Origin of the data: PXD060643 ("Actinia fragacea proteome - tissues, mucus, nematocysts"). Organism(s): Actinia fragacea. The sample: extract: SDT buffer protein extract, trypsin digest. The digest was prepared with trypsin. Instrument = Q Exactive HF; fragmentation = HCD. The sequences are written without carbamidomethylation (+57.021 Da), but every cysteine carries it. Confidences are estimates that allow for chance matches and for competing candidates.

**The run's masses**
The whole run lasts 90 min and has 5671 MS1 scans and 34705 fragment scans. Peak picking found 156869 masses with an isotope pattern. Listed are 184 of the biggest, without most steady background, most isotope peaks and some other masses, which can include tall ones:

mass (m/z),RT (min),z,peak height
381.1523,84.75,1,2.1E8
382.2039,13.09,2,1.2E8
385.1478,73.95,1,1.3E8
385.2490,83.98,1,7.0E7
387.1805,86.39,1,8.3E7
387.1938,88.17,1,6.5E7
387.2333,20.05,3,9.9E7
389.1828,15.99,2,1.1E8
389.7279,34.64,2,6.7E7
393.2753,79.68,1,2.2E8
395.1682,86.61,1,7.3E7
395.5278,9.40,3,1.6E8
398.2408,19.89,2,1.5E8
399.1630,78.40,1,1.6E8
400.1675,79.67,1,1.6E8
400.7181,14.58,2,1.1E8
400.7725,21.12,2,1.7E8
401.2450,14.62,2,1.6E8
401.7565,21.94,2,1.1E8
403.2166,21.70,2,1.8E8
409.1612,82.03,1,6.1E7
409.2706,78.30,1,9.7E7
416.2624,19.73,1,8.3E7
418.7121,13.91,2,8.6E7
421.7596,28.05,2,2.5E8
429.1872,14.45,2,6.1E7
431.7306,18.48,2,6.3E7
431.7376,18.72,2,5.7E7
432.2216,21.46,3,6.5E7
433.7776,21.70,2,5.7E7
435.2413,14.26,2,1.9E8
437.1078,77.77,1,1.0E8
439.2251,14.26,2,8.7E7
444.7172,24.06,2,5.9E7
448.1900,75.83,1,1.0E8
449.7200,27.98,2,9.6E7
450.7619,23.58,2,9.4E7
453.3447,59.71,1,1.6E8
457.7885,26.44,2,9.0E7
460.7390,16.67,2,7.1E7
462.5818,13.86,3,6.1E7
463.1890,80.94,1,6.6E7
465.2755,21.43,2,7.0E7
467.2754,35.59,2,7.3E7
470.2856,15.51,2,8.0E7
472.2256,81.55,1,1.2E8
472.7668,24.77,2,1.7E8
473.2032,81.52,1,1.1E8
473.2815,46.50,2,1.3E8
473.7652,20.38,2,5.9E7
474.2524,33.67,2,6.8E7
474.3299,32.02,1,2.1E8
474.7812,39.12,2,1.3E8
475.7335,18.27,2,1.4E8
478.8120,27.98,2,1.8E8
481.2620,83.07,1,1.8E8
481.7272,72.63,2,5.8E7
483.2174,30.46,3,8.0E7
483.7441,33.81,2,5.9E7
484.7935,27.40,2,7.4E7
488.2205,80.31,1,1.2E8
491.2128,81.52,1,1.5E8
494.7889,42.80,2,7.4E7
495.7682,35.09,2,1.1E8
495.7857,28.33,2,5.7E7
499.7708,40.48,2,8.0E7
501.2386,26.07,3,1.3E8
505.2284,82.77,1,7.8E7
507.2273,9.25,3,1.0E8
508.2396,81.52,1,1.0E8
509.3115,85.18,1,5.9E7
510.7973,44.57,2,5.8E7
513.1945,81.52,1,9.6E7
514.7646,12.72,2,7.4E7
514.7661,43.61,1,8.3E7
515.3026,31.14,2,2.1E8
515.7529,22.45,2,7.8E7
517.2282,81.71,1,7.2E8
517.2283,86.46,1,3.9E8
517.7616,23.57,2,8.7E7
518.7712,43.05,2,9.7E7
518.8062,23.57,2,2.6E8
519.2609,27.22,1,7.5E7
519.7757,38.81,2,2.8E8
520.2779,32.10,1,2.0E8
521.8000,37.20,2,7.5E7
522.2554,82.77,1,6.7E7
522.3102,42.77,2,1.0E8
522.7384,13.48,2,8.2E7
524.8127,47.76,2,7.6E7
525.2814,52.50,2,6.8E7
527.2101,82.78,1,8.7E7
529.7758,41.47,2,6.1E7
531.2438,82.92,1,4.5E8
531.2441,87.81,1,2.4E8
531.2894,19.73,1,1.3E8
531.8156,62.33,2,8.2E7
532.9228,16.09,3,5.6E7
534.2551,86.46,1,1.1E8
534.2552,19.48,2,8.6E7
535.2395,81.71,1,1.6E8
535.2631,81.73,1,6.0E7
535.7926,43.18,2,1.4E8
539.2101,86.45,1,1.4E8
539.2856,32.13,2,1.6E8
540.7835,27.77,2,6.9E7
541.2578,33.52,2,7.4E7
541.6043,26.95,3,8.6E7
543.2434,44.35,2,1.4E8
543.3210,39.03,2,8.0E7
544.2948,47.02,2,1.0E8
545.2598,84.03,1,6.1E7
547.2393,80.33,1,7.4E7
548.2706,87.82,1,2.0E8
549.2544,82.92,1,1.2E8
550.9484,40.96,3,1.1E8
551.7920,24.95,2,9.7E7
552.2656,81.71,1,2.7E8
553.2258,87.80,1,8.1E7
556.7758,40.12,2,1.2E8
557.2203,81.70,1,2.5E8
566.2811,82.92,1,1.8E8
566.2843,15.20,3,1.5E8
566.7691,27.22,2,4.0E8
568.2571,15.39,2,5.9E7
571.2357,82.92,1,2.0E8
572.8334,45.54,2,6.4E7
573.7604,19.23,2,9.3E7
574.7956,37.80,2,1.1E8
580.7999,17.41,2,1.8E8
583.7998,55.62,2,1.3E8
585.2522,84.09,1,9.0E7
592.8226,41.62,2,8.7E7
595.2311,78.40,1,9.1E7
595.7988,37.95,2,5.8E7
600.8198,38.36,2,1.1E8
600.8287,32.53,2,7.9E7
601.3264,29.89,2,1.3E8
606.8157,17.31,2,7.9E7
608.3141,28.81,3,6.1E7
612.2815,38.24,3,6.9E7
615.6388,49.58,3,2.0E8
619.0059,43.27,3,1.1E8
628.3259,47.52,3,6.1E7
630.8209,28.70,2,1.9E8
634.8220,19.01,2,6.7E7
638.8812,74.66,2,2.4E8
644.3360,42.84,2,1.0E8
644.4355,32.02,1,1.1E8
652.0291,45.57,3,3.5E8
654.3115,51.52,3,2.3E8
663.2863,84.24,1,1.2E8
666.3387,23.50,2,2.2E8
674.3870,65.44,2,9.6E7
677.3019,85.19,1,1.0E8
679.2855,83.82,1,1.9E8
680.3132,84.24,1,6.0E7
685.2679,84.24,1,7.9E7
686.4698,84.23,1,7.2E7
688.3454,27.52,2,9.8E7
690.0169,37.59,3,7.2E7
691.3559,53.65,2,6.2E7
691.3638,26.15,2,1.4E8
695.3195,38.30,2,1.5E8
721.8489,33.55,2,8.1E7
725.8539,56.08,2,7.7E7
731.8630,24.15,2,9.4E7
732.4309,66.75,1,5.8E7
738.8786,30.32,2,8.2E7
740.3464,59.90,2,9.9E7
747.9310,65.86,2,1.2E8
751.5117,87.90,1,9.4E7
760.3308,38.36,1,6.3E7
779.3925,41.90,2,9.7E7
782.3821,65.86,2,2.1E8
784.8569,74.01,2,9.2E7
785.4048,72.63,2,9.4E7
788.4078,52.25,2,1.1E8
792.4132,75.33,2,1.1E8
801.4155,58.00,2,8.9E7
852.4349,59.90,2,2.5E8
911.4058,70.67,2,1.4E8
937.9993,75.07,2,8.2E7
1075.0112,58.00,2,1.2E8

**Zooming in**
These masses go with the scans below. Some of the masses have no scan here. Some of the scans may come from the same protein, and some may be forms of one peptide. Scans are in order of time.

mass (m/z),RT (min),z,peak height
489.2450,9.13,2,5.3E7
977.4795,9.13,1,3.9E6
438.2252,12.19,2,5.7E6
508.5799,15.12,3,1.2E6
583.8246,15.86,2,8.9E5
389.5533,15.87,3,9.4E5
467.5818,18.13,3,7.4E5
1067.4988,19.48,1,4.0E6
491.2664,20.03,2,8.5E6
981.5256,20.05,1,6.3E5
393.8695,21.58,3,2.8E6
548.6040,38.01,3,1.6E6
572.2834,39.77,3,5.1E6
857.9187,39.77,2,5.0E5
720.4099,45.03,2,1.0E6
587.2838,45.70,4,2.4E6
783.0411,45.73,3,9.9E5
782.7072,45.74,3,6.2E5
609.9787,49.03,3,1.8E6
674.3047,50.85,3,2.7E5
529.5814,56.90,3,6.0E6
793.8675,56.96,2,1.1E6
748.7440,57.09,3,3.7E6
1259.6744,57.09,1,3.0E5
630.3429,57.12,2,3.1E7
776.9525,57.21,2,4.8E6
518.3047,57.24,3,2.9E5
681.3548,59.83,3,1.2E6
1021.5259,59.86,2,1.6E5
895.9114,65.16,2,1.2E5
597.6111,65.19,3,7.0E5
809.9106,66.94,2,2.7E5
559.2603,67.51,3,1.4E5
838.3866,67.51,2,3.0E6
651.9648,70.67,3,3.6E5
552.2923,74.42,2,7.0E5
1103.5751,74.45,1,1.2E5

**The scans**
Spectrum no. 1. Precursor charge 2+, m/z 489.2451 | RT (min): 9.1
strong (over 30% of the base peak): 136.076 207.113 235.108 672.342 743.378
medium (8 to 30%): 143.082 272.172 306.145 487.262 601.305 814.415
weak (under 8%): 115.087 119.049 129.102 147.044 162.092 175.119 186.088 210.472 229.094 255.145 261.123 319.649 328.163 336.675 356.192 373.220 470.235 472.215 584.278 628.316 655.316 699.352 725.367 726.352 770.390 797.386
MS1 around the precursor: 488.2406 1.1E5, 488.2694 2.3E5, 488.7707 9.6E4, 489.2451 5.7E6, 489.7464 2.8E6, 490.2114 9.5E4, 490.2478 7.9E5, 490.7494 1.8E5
Ion assignments:
- 175.119: y1
- 272.172: y2
- 373.220: y3
- 487.262: y4
- 601.305: y5
- 672.342: y6
- 336.675: y6++
- 743.378: y7
- 814.415: y8
- 235.108: b2
- 306.145: b3
- 255.145: y2-NH3
- 356.192: y3-NH3
- 470.235: y4-NH3
- 584.278: y5-NH3
- 655.316: y6-NH3
- 328.163: y6-NH3++
- 725.367: y7-H2O
- 726.352: y7-NH3
- 797.386: y8-NH3
- 207.113: a2
- 115.087: int. AA-CO
- 143.082: int. AA
- 186.088: int. AN
- 229.094: int. NN
- 136.076: imm. Y
Likeliest peptide: YAAANNTPR - almost certain

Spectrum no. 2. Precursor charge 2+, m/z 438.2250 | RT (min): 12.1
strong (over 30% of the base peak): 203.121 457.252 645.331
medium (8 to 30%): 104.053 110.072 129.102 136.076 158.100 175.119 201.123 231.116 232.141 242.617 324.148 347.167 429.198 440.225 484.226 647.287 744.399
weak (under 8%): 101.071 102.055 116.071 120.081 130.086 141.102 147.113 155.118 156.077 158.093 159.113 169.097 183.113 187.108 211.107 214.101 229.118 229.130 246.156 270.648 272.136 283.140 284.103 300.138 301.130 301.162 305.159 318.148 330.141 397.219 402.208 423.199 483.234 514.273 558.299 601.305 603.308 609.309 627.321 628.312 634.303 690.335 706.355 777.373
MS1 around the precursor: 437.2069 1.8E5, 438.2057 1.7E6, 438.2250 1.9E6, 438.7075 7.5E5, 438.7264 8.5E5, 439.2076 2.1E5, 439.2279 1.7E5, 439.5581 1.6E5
Ion assignments:
- 175.119: y1
- 457.252: y4
- 229.130: y4++
- 558.299: y5
- 645.331: y6
- 744.399: y7
- 231.116: b2
- 318.148: b3
- 158.093: y1-NH3
- 272.136: y2-NH3
- 440.225: y4-NH3
- 270.648: y5-H2O++
- 627.321: y6-H2O
- 300.138: b3-H2O
- 203.121: a2
- 141.102: int. PA-CO
- 159.113: int. VS-CO
- 169.097: int. PA
- 187.108: int. VS
- 283.140: int. PAN
- 104.053: imm. M
Likeliest peptide: MVSTPANR - almost certain

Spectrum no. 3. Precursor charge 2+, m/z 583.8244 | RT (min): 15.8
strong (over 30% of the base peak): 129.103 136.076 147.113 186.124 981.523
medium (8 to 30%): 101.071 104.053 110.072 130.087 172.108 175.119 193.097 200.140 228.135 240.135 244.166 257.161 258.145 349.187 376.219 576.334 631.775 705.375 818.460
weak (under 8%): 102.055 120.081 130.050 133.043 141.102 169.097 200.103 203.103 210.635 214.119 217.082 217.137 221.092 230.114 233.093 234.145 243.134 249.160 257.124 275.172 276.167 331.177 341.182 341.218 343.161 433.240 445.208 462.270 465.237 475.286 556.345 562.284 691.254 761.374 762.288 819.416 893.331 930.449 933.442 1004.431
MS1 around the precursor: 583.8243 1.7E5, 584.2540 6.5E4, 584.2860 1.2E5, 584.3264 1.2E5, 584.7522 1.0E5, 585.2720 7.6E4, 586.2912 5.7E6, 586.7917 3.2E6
Ion assignments:
- 147.113: y1
- 275.172: y2
- 376.219: y3
- 475.286: y4
- 576.334: y5
- 705.375: y6
- 818.460: y7
- 981.523: y8
- 186.124: b2
- 349.187: b3
- 462.270: b4
- 129.103: y1-H2O
- 130.087: y1-NH3
- 257.161: y2-H2O
- 258.145: y2-NH3
- 169.097: b2-NH3
- 331.177: b3-H2O
- 101.071: imm. Q
- 102.055: imm. E
- 136.076: imm. Y
Likeliest peptide: GKYLETVTQK - almost certain

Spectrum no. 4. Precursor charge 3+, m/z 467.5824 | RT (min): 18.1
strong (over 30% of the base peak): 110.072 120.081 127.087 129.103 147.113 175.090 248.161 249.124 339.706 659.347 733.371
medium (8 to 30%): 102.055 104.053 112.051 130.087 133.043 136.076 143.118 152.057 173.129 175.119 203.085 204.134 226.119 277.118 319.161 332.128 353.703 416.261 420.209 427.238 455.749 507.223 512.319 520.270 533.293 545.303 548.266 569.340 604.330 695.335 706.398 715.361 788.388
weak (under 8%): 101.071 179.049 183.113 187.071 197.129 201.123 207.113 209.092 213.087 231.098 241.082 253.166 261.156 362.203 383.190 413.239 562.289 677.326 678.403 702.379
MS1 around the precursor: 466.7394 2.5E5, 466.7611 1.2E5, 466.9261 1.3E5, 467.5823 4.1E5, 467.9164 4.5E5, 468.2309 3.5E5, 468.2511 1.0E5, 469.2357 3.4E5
Ion assignments:
- 147.113: y1
- 261.156: y2
- 362.203: y3
- 548.266: y5
- 695.335: y6
- 512.319: b4
- 569.340: b5
- 706.398: b6
- 353.703: b6++
- 427.238: b7++
- 455.749: b8++
- 520.270: b9++
- 129.103: y1-H2O
- 130.087: y1-NH3
- 677.326: y6-H2O
- 253.166: b2-NH3
- 127.087: b2-NH3++
- 678.403: a6
- 102.055: imm. E
- 110.072: imm. H
- 120.081: imm. F
Likeliest peptide: IRIEGHFGETNK - almost certain

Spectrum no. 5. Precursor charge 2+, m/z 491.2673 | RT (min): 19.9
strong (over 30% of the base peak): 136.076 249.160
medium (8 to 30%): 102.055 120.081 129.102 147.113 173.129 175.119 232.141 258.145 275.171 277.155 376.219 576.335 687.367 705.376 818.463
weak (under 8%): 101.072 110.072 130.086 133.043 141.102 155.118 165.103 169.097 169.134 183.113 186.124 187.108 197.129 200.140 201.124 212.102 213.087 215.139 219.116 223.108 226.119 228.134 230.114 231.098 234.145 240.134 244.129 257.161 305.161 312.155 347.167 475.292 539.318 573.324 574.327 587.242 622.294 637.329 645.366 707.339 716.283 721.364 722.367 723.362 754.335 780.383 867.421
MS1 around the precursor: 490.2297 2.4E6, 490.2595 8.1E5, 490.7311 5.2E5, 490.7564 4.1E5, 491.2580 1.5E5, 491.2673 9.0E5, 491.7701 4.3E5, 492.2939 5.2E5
Against scan 3, this peptide measures about 185.11 Da lighter. Recurring here: that scan's y1, y2, y3, y4, y5, y6 and y7. Shifted by that mass: that scan's b4 to 277.155 (b2 here).
Ion assignments:
- 147.113: y1
- 275.171: y2
- 376.219: y3
- 475.292: y4
- 576.335: y5
- 705.376: y6
- 818.463: y7
- 277.155: b2
- 129.102: y1-H2O
- 130.086: y1-NH3
- 257.161: y2-H2O
- 258.145: y2-NH3
- 687.367: y6-H2O
- 249.160: a2
- 173.129: int. TV-CO
- 183.113: int. TV-H2O
- 201.124: int. TV
- 212.102: int. TQ-H2O
- 213.087: int. ET-H2O
- 230.114: int. TQ
- 231.098: int. ET
- 101.072: imm. Q
- 102.055: imm. E
- 136.076: imm. Y
Likeliest peptide: YLETVTQK - almost certain

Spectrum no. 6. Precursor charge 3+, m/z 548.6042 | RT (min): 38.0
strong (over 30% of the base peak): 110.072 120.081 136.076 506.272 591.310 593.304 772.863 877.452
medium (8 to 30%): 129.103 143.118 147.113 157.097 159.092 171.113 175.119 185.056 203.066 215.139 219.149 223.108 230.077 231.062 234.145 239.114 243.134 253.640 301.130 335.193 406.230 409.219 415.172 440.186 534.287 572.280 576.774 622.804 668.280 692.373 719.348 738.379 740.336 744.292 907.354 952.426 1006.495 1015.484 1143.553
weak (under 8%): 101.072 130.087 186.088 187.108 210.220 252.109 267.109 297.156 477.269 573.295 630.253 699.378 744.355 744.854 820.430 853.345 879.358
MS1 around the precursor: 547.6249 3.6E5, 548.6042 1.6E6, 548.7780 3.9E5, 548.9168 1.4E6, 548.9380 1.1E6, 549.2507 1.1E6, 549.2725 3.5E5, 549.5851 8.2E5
Ion assignments:
- 175.119: y1
- 409.219: y3
- 506.272: y4
- 253.640: y4++
- 593.304: y5
- 297.156: y5++
- 692.373: y6
- 820.430: y8
- 877.452: y9
- 1006.495: y10
- 1143.553: y11
- 572.280: y11++
- 622.804: y12++
- 744.355: y14++
- 772.863: y15++
- 157.097: b2
- 952.426: b10
- 129.103: a2
- 143.118: int. AV-CO
- 171.113: int. AV
- 186.088: int. GGA
- 187.108: int. VS
- 239.114: int. TH
- 267.109: int. HE
- 301.130: int. GGW
- 110.072: imm. H
- 120.081: imm. F
- 159.092: imm. W
- 744.854: y14++ 13C
Likeliest peptide: VGGWTHEGGAVSPFSR - almost certain

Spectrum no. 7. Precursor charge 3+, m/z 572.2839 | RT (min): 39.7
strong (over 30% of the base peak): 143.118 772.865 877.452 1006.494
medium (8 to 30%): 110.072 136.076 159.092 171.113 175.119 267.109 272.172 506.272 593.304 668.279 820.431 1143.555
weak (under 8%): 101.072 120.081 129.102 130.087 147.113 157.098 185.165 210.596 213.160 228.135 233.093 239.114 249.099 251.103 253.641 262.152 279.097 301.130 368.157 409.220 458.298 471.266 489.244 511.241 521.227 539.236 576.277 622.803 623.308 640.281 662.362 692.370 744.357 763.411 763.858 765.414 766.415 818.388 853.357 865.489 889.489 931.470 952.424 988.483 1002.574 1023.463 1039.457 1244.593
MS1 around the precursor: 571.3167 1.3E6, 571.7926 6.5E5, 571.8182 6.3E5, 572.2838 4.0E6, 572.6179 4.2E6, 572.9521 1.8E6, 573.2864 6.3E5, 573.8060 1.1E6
Against scan 6, this peptide measures about 71.04 Da heavier. Shared peaks include scan 6's y6, y8, y9, y10, y11, y12++, y14++ and y15++. Moved by the same mass: that scan's b2 to 228.135 (b3 here), b10 to 1023.463 (b11 here).
Ion assignments:
- 175.119: y1
- 262.152: y2
- 409.220: y3
- 506.272: y4
- 253.641: y4++
- 593.304: y5
- 692.370: y6
- 763.411: y7
- 820.431: y8
- 877.452: y9
- 1006.494: y10
- 1143.555: y11
- 1244.593: y12
- 622.803: y12++
- 744.357: y14++
- 772.865: y15++
- 171.113: b2
- 228.135: b3
- 952.424: b10
- 1023.463: b11
- 489.244: y4-NH3
- 576.277: y5-NH3
- 988.483: y10-H2O
- 763.858: y15-H2O++
- 143.118: a2
- 129.102: int. VG-CO
- 157.098: int. VG
- 239.114: int. TH
- 249.099: int. HE-H2O
- 267.109: int. HE
- 301.130: int. GGW
- 368.157: int. THE
- 110.072: imm. H
- 120.081: imm. F
- 159.092: imm. W
- 623.308: y12++ 13C
Likeliest peptide: AVGGWTHEGGAVSPFSR - almost certain

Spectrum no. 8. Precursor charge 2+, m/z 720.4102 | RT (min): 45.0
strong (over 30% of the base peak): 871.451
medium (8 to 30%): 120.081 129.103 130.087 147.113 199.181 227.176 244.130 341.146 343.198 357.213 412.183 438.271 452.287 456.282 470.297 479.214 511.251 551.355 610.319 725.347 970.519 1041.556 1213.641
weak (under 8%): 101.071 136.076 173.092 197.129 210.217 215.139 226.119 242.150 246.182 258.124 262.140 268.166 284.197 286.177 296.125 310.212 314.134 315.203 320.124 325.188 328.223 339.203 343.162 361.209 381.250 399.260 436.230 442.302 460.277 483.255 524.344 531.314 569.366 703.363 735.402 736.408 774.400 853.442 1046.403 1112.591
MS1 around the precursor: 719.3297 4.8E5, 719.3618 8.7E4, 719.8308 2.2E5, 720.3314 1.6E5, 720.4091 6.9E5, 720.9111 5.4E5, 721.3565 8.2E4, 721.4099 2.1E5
Ion assignments:
- 147.113: y1
- 262.140: y2
- 361.209: y3
- 460.277: y4
- 531.314: y5
- 703.363: y7
- 774.400: y8
- 871.451: y9
- 436.230: y9++
- 970.519: y10
- 1041.556: y11
- 1112.591: y12
- 1213.641: y13
- 227.176: b2
- 328.223: b3
- 399.260: b4
- 470.297: b5
- 569.366: b6
- 129.103: y1-H2O
- 130.087: y1-NH3
- 244.130: y2-H2O
- 343.198: y3-H2O
- 853.442: y9-H2O
- 310.212: b3-H2O
- 381.250: b4-H2O
- 452.287: b5-H2O
- 551.355: b6-H2O
- 199.181: a2
- 442.302: a5
- 173.092: int. TA
- 197.129: int. VP
- 215.139: int. LT
- 226.119: int. PAG
- 242.150: int. AAV
- 268.166: int. AVP
- 286.177: int. LTA
- 325.188: int. VPAG
- 339.203: int. AAVP
- 341.146: int. PAGD
- 343.162: int. GDAV
- 357.213: int. LTAA
- 412.183: int. PAGDA
- 511.251: int. PAGDAV
Likeliest peptide: LLTAAVPAGDAVVDK - almost certain

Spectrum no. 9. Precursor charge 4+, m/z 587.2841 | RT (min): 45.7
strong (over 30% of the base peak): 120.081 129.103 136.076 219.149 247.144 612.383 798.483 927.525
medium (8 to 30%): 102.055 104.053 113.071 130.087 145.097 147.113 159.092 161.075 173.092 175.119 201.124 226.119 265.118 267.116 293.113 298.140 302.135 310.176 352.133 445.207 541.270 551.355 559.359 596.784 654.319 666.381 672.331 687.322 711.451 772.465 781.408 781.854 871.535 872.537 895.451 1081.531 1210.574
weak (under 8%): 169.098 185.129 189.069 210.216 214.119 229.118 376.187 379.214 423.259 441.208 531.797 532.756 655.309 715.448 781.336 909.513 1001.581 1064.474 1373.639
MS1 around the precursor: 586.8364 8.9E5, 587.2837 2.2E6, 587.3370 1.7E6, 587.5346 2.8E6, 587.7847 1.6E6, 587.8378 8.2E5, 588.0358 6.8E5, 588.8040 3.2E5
Ion assignments:
- 147.113: y1
- 310.176: y2
- 423.259: y3
- 551.355: y4
- 666.381: y5
- 781.408: y6
- 895.451: y7
- 1081.531: y8
- 541.270: y8++
- 1210.574: y9
- 1373.639: y10
- 687.322: y10++
- 214.119: b2
- 672.331: b6
- 129.103: y1-H2O
- 130.087: y1-NH3
- 532.756: y8-NH3++
- 596.784: y9-H2O++
- 654.319: b6-H2O
- 655.309: b6-NH3
- 352.133: int. GMY
- 102.055: imm. E
- 104.053: imm. M
- 136.076: imm. Y
- 159.092: imm. W
Likeliest peptide: VNKDNTLGMYEWNDDKLYK - almost certain

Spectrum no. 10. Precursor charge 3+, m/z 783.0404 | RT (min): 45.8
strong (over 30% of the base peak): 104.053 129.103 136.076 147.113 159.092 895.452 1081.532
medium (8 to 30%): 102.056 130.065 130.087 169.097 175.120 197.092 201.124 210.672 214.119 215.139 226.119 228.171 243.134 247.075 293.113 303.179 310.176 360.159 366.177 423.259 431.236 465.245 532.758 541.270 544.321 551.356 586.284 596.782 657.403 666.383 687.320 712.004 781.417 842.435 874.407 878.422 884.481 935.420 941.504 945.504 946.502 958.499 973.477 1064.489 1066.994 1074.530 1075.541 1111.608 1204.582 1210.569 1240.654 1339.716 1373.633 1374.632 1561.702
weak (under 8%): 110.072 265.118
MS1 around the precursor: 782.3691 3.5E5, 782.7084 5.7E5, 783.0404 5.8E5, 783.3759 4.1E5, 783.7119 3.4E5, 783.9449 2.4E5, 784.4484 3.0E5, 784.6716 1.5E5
Ion assignments:
- 147.113: y1
- 310.176: y2
- 423.259: y3
- 551.356: y4
- 666.383: y5
- 781.417: y6
- 895.452: y7
- 1081.532: y8
- 541.270: y8++
- 1210.569: y9
- 1373.633: y10
- 687.320: y10++
- 1561.702: y12
- 1066.994: y17++
- 214.119: b2
- 842.435: b8
- 973.477: b9
- 129.103: y1-H2O
- 130.087: y1-NH3
- 878.422: y7-NH3
- 532.758: y8-NH3++
- 596.782: y9-H2O++
- 197.092: b2-NH3
- 215.139: int. TL
- 265.118: int. YE-CO
- 293.113: int. YE
- 102.056: imm. E
- 104.053: imm. M
- 136.076: imm. Y
- 159.092: imm. W
- 1374.632: y10 13C
Likeliest peptide: VNKDNTLGMYEWNDDKLYK with an M+1 precursor - almost certain

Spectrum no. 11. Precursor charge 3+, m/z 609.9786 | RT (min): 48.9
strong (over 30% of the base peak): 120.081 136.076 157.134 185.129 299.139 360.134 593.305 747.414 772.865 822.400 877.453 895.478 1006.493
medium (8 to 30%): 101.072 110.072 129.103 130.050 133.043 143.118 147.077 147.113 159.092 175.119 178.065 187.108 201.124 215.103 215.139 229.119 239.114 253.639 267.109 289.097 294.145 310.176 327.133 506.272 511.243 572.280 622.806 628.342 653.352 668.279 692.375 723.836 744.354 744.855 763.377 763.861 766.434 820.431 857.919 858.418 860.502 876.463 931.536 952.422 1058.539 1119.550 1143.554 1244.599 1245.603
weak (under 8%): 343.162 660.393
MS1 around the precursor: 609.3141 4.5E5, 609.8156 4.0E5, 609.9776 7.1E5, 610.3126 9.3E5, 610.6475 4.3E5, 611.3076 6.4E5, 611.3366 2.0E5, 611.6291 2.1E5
Relative to scan 7, the neutral mass is about 113.08 Da heavier. Shared peaks include that scan's y8, y9, y10, y11, y12, y12++, y14++ and y15++.
Ion assignments:
- 175.119: y1
- 506.272: y4
- 253.639: y4++
- 593.305: y5
- 692.375: y6
- 820.431: y8
- 877.453: y9
- 1006.493: y10
- 1143.554: y11
- 572.280: y11++
- 1244.599: y12
- 622.806: y12++
- 744.354: y14++
- 772.865: y15++
- 822.400: y16++
- 857.919: y17++
- 185.129: b2
- 763.861: y15-H2O++
- 157.134: a2
- 187.108: int. VS
- 239.114: int. TH
- 267.109: int. HE
- 110.072: imm. H
- 120.081: imm. F
- 159.092: imm. W
- 744.855: y14++ 13C
- 858.418: y17++ 13C
- 1245.603: y12 13C
Likeliest peptide: LAVGGWTHEGGAVSPFSR - almost certain

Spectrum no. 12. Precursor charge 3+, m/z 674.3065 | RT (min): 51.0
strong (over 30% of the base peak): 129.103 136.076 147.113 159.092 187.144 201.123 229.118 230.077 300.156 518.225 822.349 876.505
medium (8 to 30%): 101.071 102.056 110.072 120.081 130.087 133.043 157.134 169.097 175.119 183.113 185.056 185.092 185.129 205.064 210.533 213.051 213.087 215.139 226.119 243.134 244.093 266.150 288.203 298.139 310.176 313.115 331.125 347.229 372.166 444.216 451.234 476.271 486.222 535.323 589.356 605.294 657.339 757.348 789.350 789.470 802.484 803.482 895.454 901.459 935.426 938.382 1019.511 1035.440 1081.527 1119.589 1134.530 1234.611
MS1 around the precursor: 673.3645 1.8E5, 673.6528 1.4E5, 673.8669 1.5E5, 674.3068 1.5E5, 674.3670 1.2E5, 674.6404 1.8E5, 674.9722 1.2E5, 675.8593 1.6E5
Compared with scan 9, this peptide measures about 325.21 Da lighter. Shared peaks include that scan's y1, y2, y7 and y8.
Ion assignments:
- 147.113: y1
- 310.176: y2
- 895.454: y7
- 1081.527: y8
- 789.350: y12++
- 230.077: b2
- 331.125: b3
- 129.103: y1-H2O
- 130.087: y1-NH3
- 757.348: y12-CH4SO++
- 213.051: b2-NH3
- 313.115: b3-H2O
- 102.056: imm. E
- 136.076: imm. Y
- 159.092: imm. W
Likeliest peptide: DNTLGM[+15.9949]YEWNDDKLYK - highly likely

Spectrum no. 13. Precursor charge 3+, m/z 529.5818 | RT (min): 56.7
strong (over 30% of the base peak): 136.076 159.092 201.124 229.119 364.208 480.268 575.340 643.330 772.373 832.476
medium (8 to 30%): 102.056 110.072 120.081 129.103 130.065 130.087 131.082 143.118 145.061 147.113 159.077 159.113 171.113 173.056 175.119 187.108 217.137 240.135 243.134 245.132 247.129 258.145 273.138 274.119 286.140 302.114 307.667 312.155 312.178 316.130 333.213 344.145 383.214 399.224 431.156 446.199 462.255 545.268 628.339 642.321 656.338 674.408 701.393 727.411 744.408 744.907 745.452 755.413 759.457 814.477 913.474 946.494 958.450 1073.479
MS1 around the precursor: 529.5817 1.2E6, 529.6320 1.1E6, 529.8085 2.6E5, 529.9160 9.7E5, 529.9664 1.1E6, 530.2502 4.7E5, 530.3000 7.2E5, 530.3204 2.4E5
Ion assignments:
- 175.119: y1
- 312.178: y2
- 383.214: y3
- 480.268: y4
- 643.330: y5
- 772.373: y6
- 958.450: y7
- 1073.479: y8
- 173.056: b2
- 286.140: b3
- 462.255: y4-H2O
- 145.061: a2
- 258.145: a3
- 344.145: int. DLD
- 399.224: int. GLDL
- 431.156: int. DWE
- 102.056: imm. E
- 110.072: imm. H
- 136.076: imm. Y
- 159.092: imm. W
Likeliest peptide: DGLDLDWEYPAHR - almost certain

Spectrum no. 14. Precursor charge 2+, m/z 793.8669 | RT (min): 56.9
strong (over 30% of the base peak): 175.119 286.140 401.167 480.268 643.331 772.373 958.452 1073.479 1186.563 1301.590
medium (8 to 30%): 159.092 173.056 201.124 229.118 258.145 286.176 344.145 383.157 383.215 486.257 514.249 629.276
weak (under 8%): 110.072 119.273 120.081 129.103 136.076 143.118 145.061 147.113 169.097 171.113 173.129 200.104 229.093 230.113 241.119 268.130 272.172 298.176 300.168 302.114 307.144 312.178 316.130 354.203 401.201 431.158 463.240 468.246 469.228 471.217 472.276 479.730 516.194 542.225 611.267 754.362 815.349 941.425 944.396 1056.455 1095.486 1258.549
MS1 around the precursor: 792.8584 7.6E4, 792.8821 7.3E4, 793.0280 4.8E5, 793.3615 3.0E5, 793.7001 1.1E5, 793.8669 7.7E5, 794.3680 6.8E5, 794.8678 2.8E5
Same neutral mass as scan 13, at another charge and at about the same time. Shared peaks include scan 13's y1, y2, y3, y4, y5, y6, y7 and y8.
Ion assignments:
- 175.119: y1
- 312.178: y2
- 383.215: y3
- 480.268: y4
- 643.331: y5
- 772.373: y6
- 958.452: y7
- 479.730: y7++
- 1073.479: y8
- 1186.563: y9
- 1301.590: y10
- 173.056: b2
- 286.140: b3
- 401.167: b4
- 514.249: b5
- 629.276: b6
- 815.349: b7
- 944.396: b8
- 463.240: y4-NH3
- 754.362: y6-H2O
- 941.425: y7-NH3
- 471.217: y7-NH3++
- 1056.455: y8-NH3
- 268.130: b3-H2O
- 383.157: b4-H2O
- 611.267: b6-H2O
- 145.061: a2
- 258.145: a3
- 486.257: a5
- 143.118: int. GL-CO
- 169.097: int. PA
- 171.113: int. GL
- 201.124: int. LD-CO
- 229.118: int. LD
- 302.114: int. DW
- 316.130: int. WE
- 344.145: int. DLD
- 431.158: int. DWE
- 110.072: imm. H
- 136.076: imm. Y
- 159.092: imm. W
Likeliest peptide: DGLDLDWEYPAHR - almost certain

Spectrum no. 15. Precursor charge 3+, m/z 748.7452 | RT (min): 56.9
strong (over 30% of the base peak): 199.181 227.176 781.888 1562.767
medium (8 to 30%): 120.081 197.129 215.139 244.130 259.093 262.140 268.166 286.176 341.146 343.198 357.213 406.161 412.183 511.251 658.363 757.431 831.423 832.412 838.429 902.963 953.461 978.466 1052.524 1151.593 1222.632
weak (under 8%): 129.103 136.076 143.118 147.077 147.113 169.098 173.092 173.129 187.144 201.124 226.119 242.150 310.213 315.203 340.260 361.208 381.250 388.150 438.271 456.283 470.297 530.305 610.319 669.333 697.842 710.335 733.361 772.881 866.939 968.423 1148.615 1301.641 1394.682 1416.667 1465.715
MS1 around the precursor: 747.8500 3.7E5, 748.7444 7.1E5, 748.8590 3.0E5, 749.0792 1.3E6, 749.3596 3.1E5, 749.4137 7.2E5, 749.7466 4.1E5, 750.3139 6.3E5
Relative to scan 8, the neutral mass is about 804.41 Da heavier. Shared peaks include that scan's b2, y1, y2 and y3.
Ion assignments:
- 147.113: y1
- 262.140: y2
- 361.208: y3
- 710.335: y6
- 838.429: y7
- 953.461: y8
- 1052.524: y9
- 1151.593: y10
- 1222.632: y11
- 669.333: y12++
- 1394.682: y13
- 697.842: y13++
- 1465.715: y14
- 733.361: y14++
- 1562.767: y15
- 781.888: y15++
- 831.423: y16++
- 866.939: y17++
- 227.176: b2
- 340.260: b3
- 129.103: y1-H2O
- 244.130: y2-H2O
- 343.198: y3-H2O
- 772.881: y15-H2O++
- 199.181: a2
- 169.098: int. PA
- 173.092: int. TA
- 187.144: int. LT-CO
- 197.129: int. VP
- 215.139: int. LT
- 226.119: int. PAG
- 242.150: int. AAV
- 268.166: int. AVP
- 286.176: int. LTA
- 341.146: int. PAGD
- 357.213: int. LTAA
- 412.183: int. PAGDA
- 511.251: int. PAGDAV
- 136.076: imm. Y
Likeliest peptide: LLLTAAVPAGDAVVDKGYEVDK - almost certain

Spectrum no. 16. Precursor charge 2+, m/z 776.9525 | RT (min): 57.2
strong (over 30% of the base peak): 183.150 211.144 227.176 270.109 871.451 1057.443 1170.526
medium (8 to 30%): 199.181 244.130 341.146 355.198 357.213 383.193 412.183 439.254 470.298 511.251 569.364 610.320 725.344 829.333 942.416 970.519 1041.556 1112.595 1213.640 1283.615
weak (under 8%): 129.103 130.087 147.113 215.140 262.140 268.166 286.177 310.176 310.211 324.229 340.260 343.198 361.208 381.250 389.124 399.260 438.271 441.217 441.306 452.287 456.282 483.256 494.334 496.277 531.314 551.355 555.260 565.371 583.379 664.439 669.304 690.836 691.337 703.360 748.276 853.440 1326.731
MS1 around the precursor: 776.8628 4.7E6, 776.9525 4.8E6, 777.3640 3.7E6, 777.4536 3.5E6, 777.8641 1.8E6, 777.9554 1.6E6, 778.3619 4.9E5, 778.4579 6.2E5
Relative to scan 8, the neutral mass is about 113.08 Da heavier. Shared peaks include scan 8's y3, y5, y7, y9, y10, y11, y12 and y13. Shifted by that mass: that scan's b3 to 441.306 (b4 here), b5 to 583.379 (b6 here).
Ion assignments:
- 147.113: y1
- 262.140: y2
- 361.208: y3
- 531.314: y5
- 703.360: y7
- 871.451: y9
- 970.519: y10
- 1041.556: y11
- 1112.595: y12
- 1213.640: y13
- 1326.731: y14
- 227.176: b2
- 340.260: b3
- 441.306: b4
- 583.379: b6
- 129.103: y1-H2O
- 130.087: y1-NH3
- 244.130: y2-H2O
- 343.198: y3-H2O
- 853.440: y9-H2O
- 494.334: b5-H2O
- 565.371: b6-H2O
- 664.439: b7-H2O
- 199.181: a2
- 268.166: int. AVP
- 286.177: int. LTA
- 341.146: int. PAGD
- 357.213: int. LTAA
- 399.260: int. LLTA
- 412.183: int. PAGDA
- 511.251: int. PAGDAV
Likeliest peptide: LLLTAAVPAGDAVVDK - almost certain

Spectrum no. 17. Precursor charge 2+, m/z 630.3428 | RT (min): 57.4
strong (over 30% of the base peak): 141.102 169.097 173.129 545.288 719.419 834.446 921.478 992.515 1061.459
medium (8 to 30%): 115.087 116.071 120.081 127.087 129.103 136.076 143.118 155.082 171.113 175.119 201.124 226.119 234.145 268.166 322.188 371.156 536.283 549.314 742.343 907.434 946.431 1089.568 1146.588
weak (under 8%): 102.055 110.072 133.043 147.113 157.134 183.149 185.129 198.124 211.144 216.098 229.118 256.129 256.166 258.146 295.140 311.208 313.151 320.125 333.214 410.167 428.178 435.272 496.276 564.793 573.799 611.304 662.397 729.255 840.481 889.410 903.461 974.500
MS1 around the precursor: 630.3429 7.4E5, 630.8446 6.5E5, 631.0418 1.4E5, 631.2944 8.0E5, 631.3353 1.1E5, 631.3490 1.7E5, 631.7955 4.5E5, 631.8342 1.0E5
Ion assignments:
- 175.119: y1
- 322.188: y2
- 435.272: y3
- 549.314: y4
- 662.397: y5
- 719.419: y6
- 834.446: y7
- 921.478: y8
- 992.515: y9
- 1089.568: y10
- 545.288: y10++
- 1146.588: y11
- 573.799: y11++
- 171.113: b2
- 268.166: b3
- 903.461: y8-H2O
- 974.500: y9-H2O
- 536.283: y10-H2O++
- 564.793: y11-H2O++
- 143.118: a2
- 127.087: int. GP-CO
- 141.102: int. PA-CO
- 155.082: int. GP
- 169.097: int. PA
- 226.119: int. GPA
- 256.129: int. PAS
- 313.151: int. GPAS
- 371.156: int. PASD
- 428.178: int. PASDG
- 120.081: imm. F
Likeliest peptide: IGPASDGLNIFR - almost certain

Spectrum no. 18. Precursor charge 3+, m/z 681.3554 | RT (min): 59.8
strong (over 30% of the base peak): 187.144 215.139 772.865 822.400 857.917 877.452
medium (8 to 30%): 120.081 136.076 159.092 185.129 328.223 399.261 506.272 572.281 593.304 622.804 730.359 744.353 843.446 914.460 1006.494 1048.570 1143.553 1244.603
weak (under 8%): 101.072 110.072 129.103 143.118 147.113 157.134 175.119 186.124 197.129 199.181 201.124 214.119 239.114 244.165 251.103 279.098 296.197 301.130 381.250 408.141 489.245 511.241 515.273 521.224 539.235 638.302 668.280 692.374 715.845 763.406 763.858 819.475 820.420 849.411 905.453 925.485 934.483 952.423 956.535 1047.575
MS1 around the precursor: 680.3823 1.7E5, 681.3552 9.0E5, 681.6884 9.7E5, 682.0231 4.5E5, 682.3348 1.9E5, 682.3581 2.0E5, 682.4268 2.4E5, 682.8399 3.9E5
Against scan 11, this peptide measures about 214.13 Da heavier. Shared peaks include scan 11's y11, y11++, y12, y12++, y14++, y15++, y16++ and y17++. Moved by the same mass: scan 11's b2 to 399.261 (b4 here).
Ion assignments:
- 175.119: y1
- 506.272: y4
- 593.304: y5
- 692.374: y6
- 763.406: y7
- 877.452: y9
- 1006.494: y10
- 1143.553: y11
- 572.281: y11++
- 1244.603: y12
- 622.804: y12++
- 715.845: y13++
- 744.353: y14++
- 772.865: y15++
- 822.400: y16++
- 857.917: y17++
- 914.460: y18++
- 215.139: b2
- 328.223: b3
- 399.261: b4
- 489.245: y4-NH3
- 763.858: y15-H2O++
- 849.411: y17-NH3++
- 905.453: y18-H2O++
- 197.129: b2-H2O
- 381.250: b4-H2O
- 187.144: a2
- 157.134: int. LA-CO
- 185.129: int. LA
- 214.119: int. VGG
- 239.114: int. TH
- 301.130: int. GGW
- 110.072: imm. H
- 120.081: imm. F
- 159.092: imm. W
Likeliest peptide: TLLAVGGWTHEGGAVSPFSR - almost certain

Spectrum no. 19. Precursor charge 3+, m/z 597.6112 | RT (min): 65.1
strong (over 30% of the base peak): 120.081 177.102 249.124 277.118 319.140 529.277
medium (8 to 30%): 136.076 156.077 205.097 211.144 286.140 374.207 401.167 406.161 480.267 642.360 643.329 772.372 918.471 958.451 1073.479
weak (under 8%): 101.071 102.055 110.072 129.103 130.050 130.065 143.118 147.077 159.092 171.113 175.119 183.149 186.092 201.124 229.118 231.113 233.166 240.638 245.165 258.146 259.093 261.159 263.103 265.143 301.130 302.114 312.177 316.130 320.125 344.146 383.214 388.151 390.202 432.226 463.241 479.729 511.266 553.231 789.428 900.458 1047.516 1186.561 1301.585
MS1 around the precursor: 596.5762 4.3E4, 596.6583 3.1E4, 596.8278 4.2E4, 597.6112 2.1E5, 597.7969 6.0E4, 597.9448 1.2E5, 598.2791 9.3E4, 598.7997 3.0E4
Against scan 13, the neutral mass is about 204.09 Da heavier. Recurring here: that scan's y1, y2, y3, y4, y5, y6, y7 and y8.
Ion assignments:
- 175.119: y1
- 312.177: y2
- 383.214: y3
- 480.267: y4
- 240.638: y4++
- 643.329: y5
- 772.372: y6
- 958.451: y7
- 479.729: y7++
- 1073.479: y8
- 1186.561: y9
- 1301.585: y10
- 205.097: b2
- 320.125: b3
- 463.241: y4-NH3
- 302.114: b3-H2O
- 177.102: a2
- 143.118: int. GL-CO
- 171.113: int. GL
- 201.124: int. LD-CO
- 229.118: int. LD
- 263.103: int. FD
- 286.140: int. DGL
- 316.130: int. WE
- 344.146: int. DLD
- 401.167: int. DGLD
- 102.055: imm. E
- 110.072: imm. H
- 120.081: imm. F
- 136.076: imm. Y
- 159.092: imm. W
Likeliest peptide: GFDGLDLDWEYPAHR - almost certain

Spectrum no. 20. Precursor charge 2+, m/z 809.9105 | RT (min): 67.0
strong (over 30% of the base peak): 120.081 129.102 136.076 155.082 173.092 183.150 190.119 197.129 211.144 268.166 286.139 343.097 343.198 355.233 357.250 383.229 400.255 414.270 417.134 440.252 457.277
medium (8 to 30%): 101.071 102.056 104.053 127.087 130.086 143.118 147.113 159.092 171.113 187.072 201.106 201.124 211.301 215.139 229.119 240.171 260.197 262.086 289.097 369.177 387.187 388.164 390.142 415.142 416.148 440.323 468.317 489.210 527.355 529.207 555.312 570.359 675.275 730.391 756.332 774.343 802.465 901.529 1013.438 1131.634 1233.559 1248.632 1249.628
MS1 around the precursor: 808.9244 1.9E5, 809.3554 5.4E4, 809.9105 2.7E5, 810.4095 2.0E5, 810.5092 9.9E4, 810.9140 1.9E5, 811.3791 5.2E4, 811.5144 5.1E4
Ion assignments: nothing assigned
Likeliest peptide: no reliable match

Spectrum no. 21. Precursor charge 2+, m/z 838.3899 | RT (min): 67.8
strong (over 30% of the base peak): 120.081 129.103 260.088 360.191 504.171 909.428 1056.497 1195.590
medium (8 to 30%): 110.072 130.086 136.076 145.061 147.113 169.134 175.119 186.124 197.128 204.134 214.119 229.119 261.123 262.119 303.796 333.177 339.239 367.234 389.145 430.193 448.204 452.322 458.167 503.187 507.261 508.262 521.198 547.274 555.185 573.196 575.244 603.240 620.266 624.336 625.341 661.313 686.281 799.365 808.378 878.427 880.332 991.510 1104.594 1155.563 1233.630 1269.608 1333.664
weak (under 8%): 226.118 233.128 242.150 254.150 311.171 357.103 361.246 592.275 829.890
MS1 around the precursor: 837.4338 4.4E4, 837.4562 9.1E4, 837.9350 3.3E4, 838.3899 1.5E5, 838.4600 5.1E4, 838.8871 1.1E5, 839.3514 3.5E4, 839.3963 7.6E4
Ion assignments:
- 147.113: y1
- 204.134: y2
- 333.177: y3
- 448.204: y4
- 547.274: y5
- 661.313: y6
- 808.378: y7
- 909.428: y8
- 1056.497: y9
- 1155.563: y10
- 1269.608: y11
- 145.061: b2
- 260.088: b3
- 521.198: b5
- 620.266: b6
- 129.103: y1-H2O
- 130.086: y1-NH3
- 186.124: y2-H2O
- 430.193: y4-H2O
- 389.145: b4-H2O
- 503.187: b5-H2O
- 504.171: b5-NH3
- 603.240: b6-NH3
- 592.275: a6
- 214.119: int. NV
- 262.119: int. FN
- 120.081: imm. F
Likeliest peptide: SGDFNVFTFNVDEGK - almost certain

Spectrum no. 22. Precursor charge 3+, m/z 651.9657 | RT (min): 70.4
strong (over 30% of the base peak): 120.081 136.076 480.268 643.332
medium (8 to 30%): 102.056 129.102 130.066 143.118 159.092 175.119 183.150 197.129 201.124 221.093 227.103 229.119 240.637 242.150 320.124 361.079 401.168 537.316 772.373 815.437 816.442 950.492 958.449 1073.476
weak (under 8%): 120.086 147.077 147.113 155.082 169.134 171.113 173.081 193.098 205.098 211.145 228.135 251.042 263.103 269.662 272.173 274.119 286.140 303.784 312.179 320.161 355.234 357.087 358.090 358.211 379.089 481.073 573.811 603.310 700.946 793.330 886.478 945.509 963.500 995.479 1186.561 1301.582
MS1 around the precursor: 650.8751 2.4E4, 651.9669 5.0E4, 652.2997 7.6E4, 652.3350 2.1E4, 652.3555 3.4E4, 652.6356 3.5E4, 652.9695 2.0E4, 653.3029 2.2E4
Against scan 19, the neutral mass is about 163.06 Da heavier. Recurring here: that scan's y4, y4++, y5, y6, y7, y8, y9 and y10.
Ion assignments:
- 175.119: y1
- 312.179: y2
- 480.268: y4
- 240.637: y4++
- 643.332: y5
- 772.373: y6
- 958.449: y7
- 1073.476: y8
- 1186.561: y9
- 1301.582: y10
- 221.093: b2
- 193.098: a2
- 143.118: int. GL-CO
- 171.113: int. GL
- 201.124: int. LD-CO
- 205.098: int. GF
- 229.119: int. LD
- 263.103: int. FD
- 286.140: int. DGL
- 320.124: int. GFD
- 401.168: int. DGLD
- 102.056: imm. E
- 120.081: imm. F
- 136.076: imm. Y
- 159.092: imm. W
Likeliest peptide: YGFDGLDLDWEYPAHR - almost certain

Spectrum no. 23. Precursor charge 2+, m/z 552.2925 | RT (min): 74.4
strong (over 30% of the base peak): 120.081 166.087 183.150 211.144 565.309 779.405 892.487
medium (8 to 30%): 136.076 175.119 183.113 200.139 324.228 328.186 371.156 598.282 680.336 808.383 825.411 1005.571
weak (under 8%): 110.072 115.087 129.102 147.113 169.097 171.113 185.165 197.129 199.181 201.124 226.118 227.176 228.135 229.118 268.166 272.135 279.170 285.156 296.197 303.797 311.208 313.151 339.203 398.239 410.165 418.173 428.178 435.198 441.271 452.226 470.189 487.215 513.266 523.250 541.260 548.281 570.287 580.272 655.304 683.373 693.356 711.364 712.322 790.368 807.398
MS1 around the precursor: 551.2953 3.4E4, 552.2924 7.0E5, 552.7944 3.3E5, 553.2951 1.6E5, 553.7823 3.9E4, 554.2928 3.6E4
Relative to scan 17, the neutral mass is about 156.10 Da lighter. The peaks in common include scan 17's b2 and b3. Shifted by that mass: scan 17's y2 to 166.087 (y1 here), y3 to 279.170 (y2 here).
Ion assignments:
- 166.087: y1
- 279.170: y2
- 171.113: b2
- 268.166: b3
- 339.203: b4
- 541.260: b6
- 598.282: b7
- 711.364: b8
- 825.411: b9
- 523.250: b6-H2O
- 580.272: b7-H2O
- 693.356: b8-H2O
- 807.398: b9-H2O
- 808.383: b9-NH3
- 311.208: a4
- 513.266: a6
- 570.287: a7
- 683.373: a8
- 226.118: int. GPA
- 285.156: int. GLN
- 313.151: int. GPAS
- 371.156: int. PASD
- 398.239: int. GLNI
- 428.178: int. PASDG
- 120.081: imm. F
Likeliest peptide: IGPASDGLNIF - almost certain

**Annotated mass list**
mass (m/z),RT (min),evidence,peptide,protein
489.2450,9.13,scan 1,YAAANNTPR,Acidic mammalian chitinase-like (A0A6P8HE76)
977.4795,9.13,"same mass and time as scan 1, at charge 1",YAAANNTPR,Acidic mammalian chitinase-like (A0A6P8HE76)
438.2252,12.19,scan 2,MVSTPANR,Acidic mammalian chitinase-like (A0A6P8HE76)
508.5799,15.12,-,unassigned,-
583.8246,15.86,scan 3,GKYLETVTQK,Uncharacterized protein LOC116300941 (A0A6P8IGE3)
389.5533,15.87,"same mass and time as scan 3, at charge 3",GKYLETVTQK,Uncharacterized protein LOC116300941 (A0A6P8IGE3)
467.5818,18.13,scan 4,IRIEGHFGETNK,Uncharacterized protein LOC116300941 (A0A6P8IGE3)
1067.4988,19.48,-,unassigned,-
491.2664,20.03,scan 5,YLETVTQK,Uncharacterized protein LOC116300941 (A0A6P8IGE3)
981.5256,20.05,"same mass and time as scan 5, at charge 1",YLETVTQK,Uncharacterized protein LOC116300941 (A0A6P8IGE3)
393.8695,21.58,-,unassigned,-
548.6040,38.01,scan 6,VGGWTHEGGAVSPFSR,Acidic mammalian chitinase-like (A0A6P8HE76)
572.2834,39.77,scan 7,AVGGWTHEGGAVSPFSR,Acidic mammalian chitinase-like (A0A6P8HE76)
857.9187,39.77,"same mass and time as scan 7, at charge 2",AVGGWTHEGGAVSPFSR,Acidic mammalian chitinase-like (A0A6P8HE76)
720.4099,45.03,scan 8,LLTAAVPAGDAVVDK,Acidic mammalian chitinase-like (A0A6P8HE76)
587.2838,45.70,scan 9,VNKDNTLGMYEWNDDKLYK,Acidic mammalian chitinase-like (A0A6P8HE76)
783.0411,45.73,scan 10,VNKDNTLGMYEWNDDKLYK with an M+1 precursor,Acidic mammalian chitinase-like (A0A6P8HE76)
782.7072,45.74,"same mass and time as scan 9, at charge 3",VNKDNTLGMYEWNDDKLYK,Acidic mammalian chitinase-like (A0A6P8HE76)
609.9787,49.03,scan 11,LAVGGWTHEGGAVSPFSR,Acidic mammalian chitinase-like (A0A6P8HE76)
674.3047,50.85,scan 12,DNTLGM[+15.9949]YEWNDDKLYK,Acidic mammalian chitinase-like (A0A6P8HE76)
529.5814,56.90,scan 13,DGLDLDWEYPAHR,Acidic mammalian chitinase-like (A0A6P8HE76)
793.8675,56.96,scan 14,DGLDLDWEYPAHR,Acidic mammalian chitinase-like (A0A6P8HE76)
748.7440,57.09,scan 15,LLLTAAVPAGDAVVDKGYEVDK,Acidic mammalian chitinase-like (A0A6P8HE76)
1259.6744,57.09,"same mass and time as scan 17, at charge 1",IGPASDGLNIFR,Uncharacterized protein LOC116300941 (A0A6P8IGE3)
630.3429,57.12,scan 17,IGPASDGLNIFR,Uncharacterized protein LOC116300941 (A0A6P8IGE3)
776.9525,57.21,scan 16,LLLTAAVPAGDAVVDK,Acidic mammalian chitinase-like (A0A6P8HE76)
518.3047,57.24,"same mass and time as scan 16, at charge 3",LLLTAAVPAGDAVVDK,Acidic mammalian chitinase-like (A0A6P8HE76)
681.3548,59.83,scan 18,TLLAVGGWTHEGGAVSPFSR,Acidic mammalian chitinase-like (A0A6P8HE76)
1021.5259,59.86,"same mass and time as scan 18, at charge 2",TLLAVGGWTHEGGAVSPFSR,Acidic mammalian chitinase-like (A0A6P8HE76)
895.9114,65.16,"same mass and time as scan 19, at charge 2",GFDGLDLDWEYPAHR,Acidic mammalian chitinase-like (A0A6P8HE76)
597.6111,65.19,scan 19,GFDGLDLDWEYPAHR,Acidic mammalian chitinase-like (A0A6P8HE76)
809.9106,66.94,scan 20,unassigned,-
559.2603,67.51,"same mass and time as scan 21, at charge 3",SGDFNVFTFNVDEGK,Uncharacterized protein LOC116300941 (A0A6P8IGE3)
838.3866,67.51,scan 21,SGDFNVFTFNVDEGK,Uncharacterized protein LOC116300941 (A0A6P8IGE3)
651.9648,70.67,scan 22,YGFDGLDLDWEYPAHR,Acidic mammalian chitinase-like (A0A6P8HE76)
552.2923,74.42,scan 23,IGPASDGLNIF,Uncharacterized protein LOC116300941 (A0A6P8IGE3)
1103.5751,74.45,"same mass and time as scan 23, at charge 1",IGPASDGLNIF,Uncharacterized protein LOC116300941 (A0A6P8IGE3)

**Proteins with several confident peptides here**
- Scans 1, 2, 6, 7, 8, 9, 10, 11, 12, 13, 14, 15, 16, 18, 19 and 22: 14 peptides of Acidic mammalian chitinase-like (LOC116288316, A0A6P8HE76, Actinia tenebrosa). These scans cover residues 59-77, 91-118, 132-147 and 172-202 of its 428 residues.
- Scans 3, 4, 5, 17, 21 and 23: 6 peptides of Uncharacterized protein LOC116300941 (LOC116300941, A0A6P8IGE3, Actinia tenebrosa). These scans cover residues 26-40, 58-69, 115-126 and 134-143 of its 209 residues.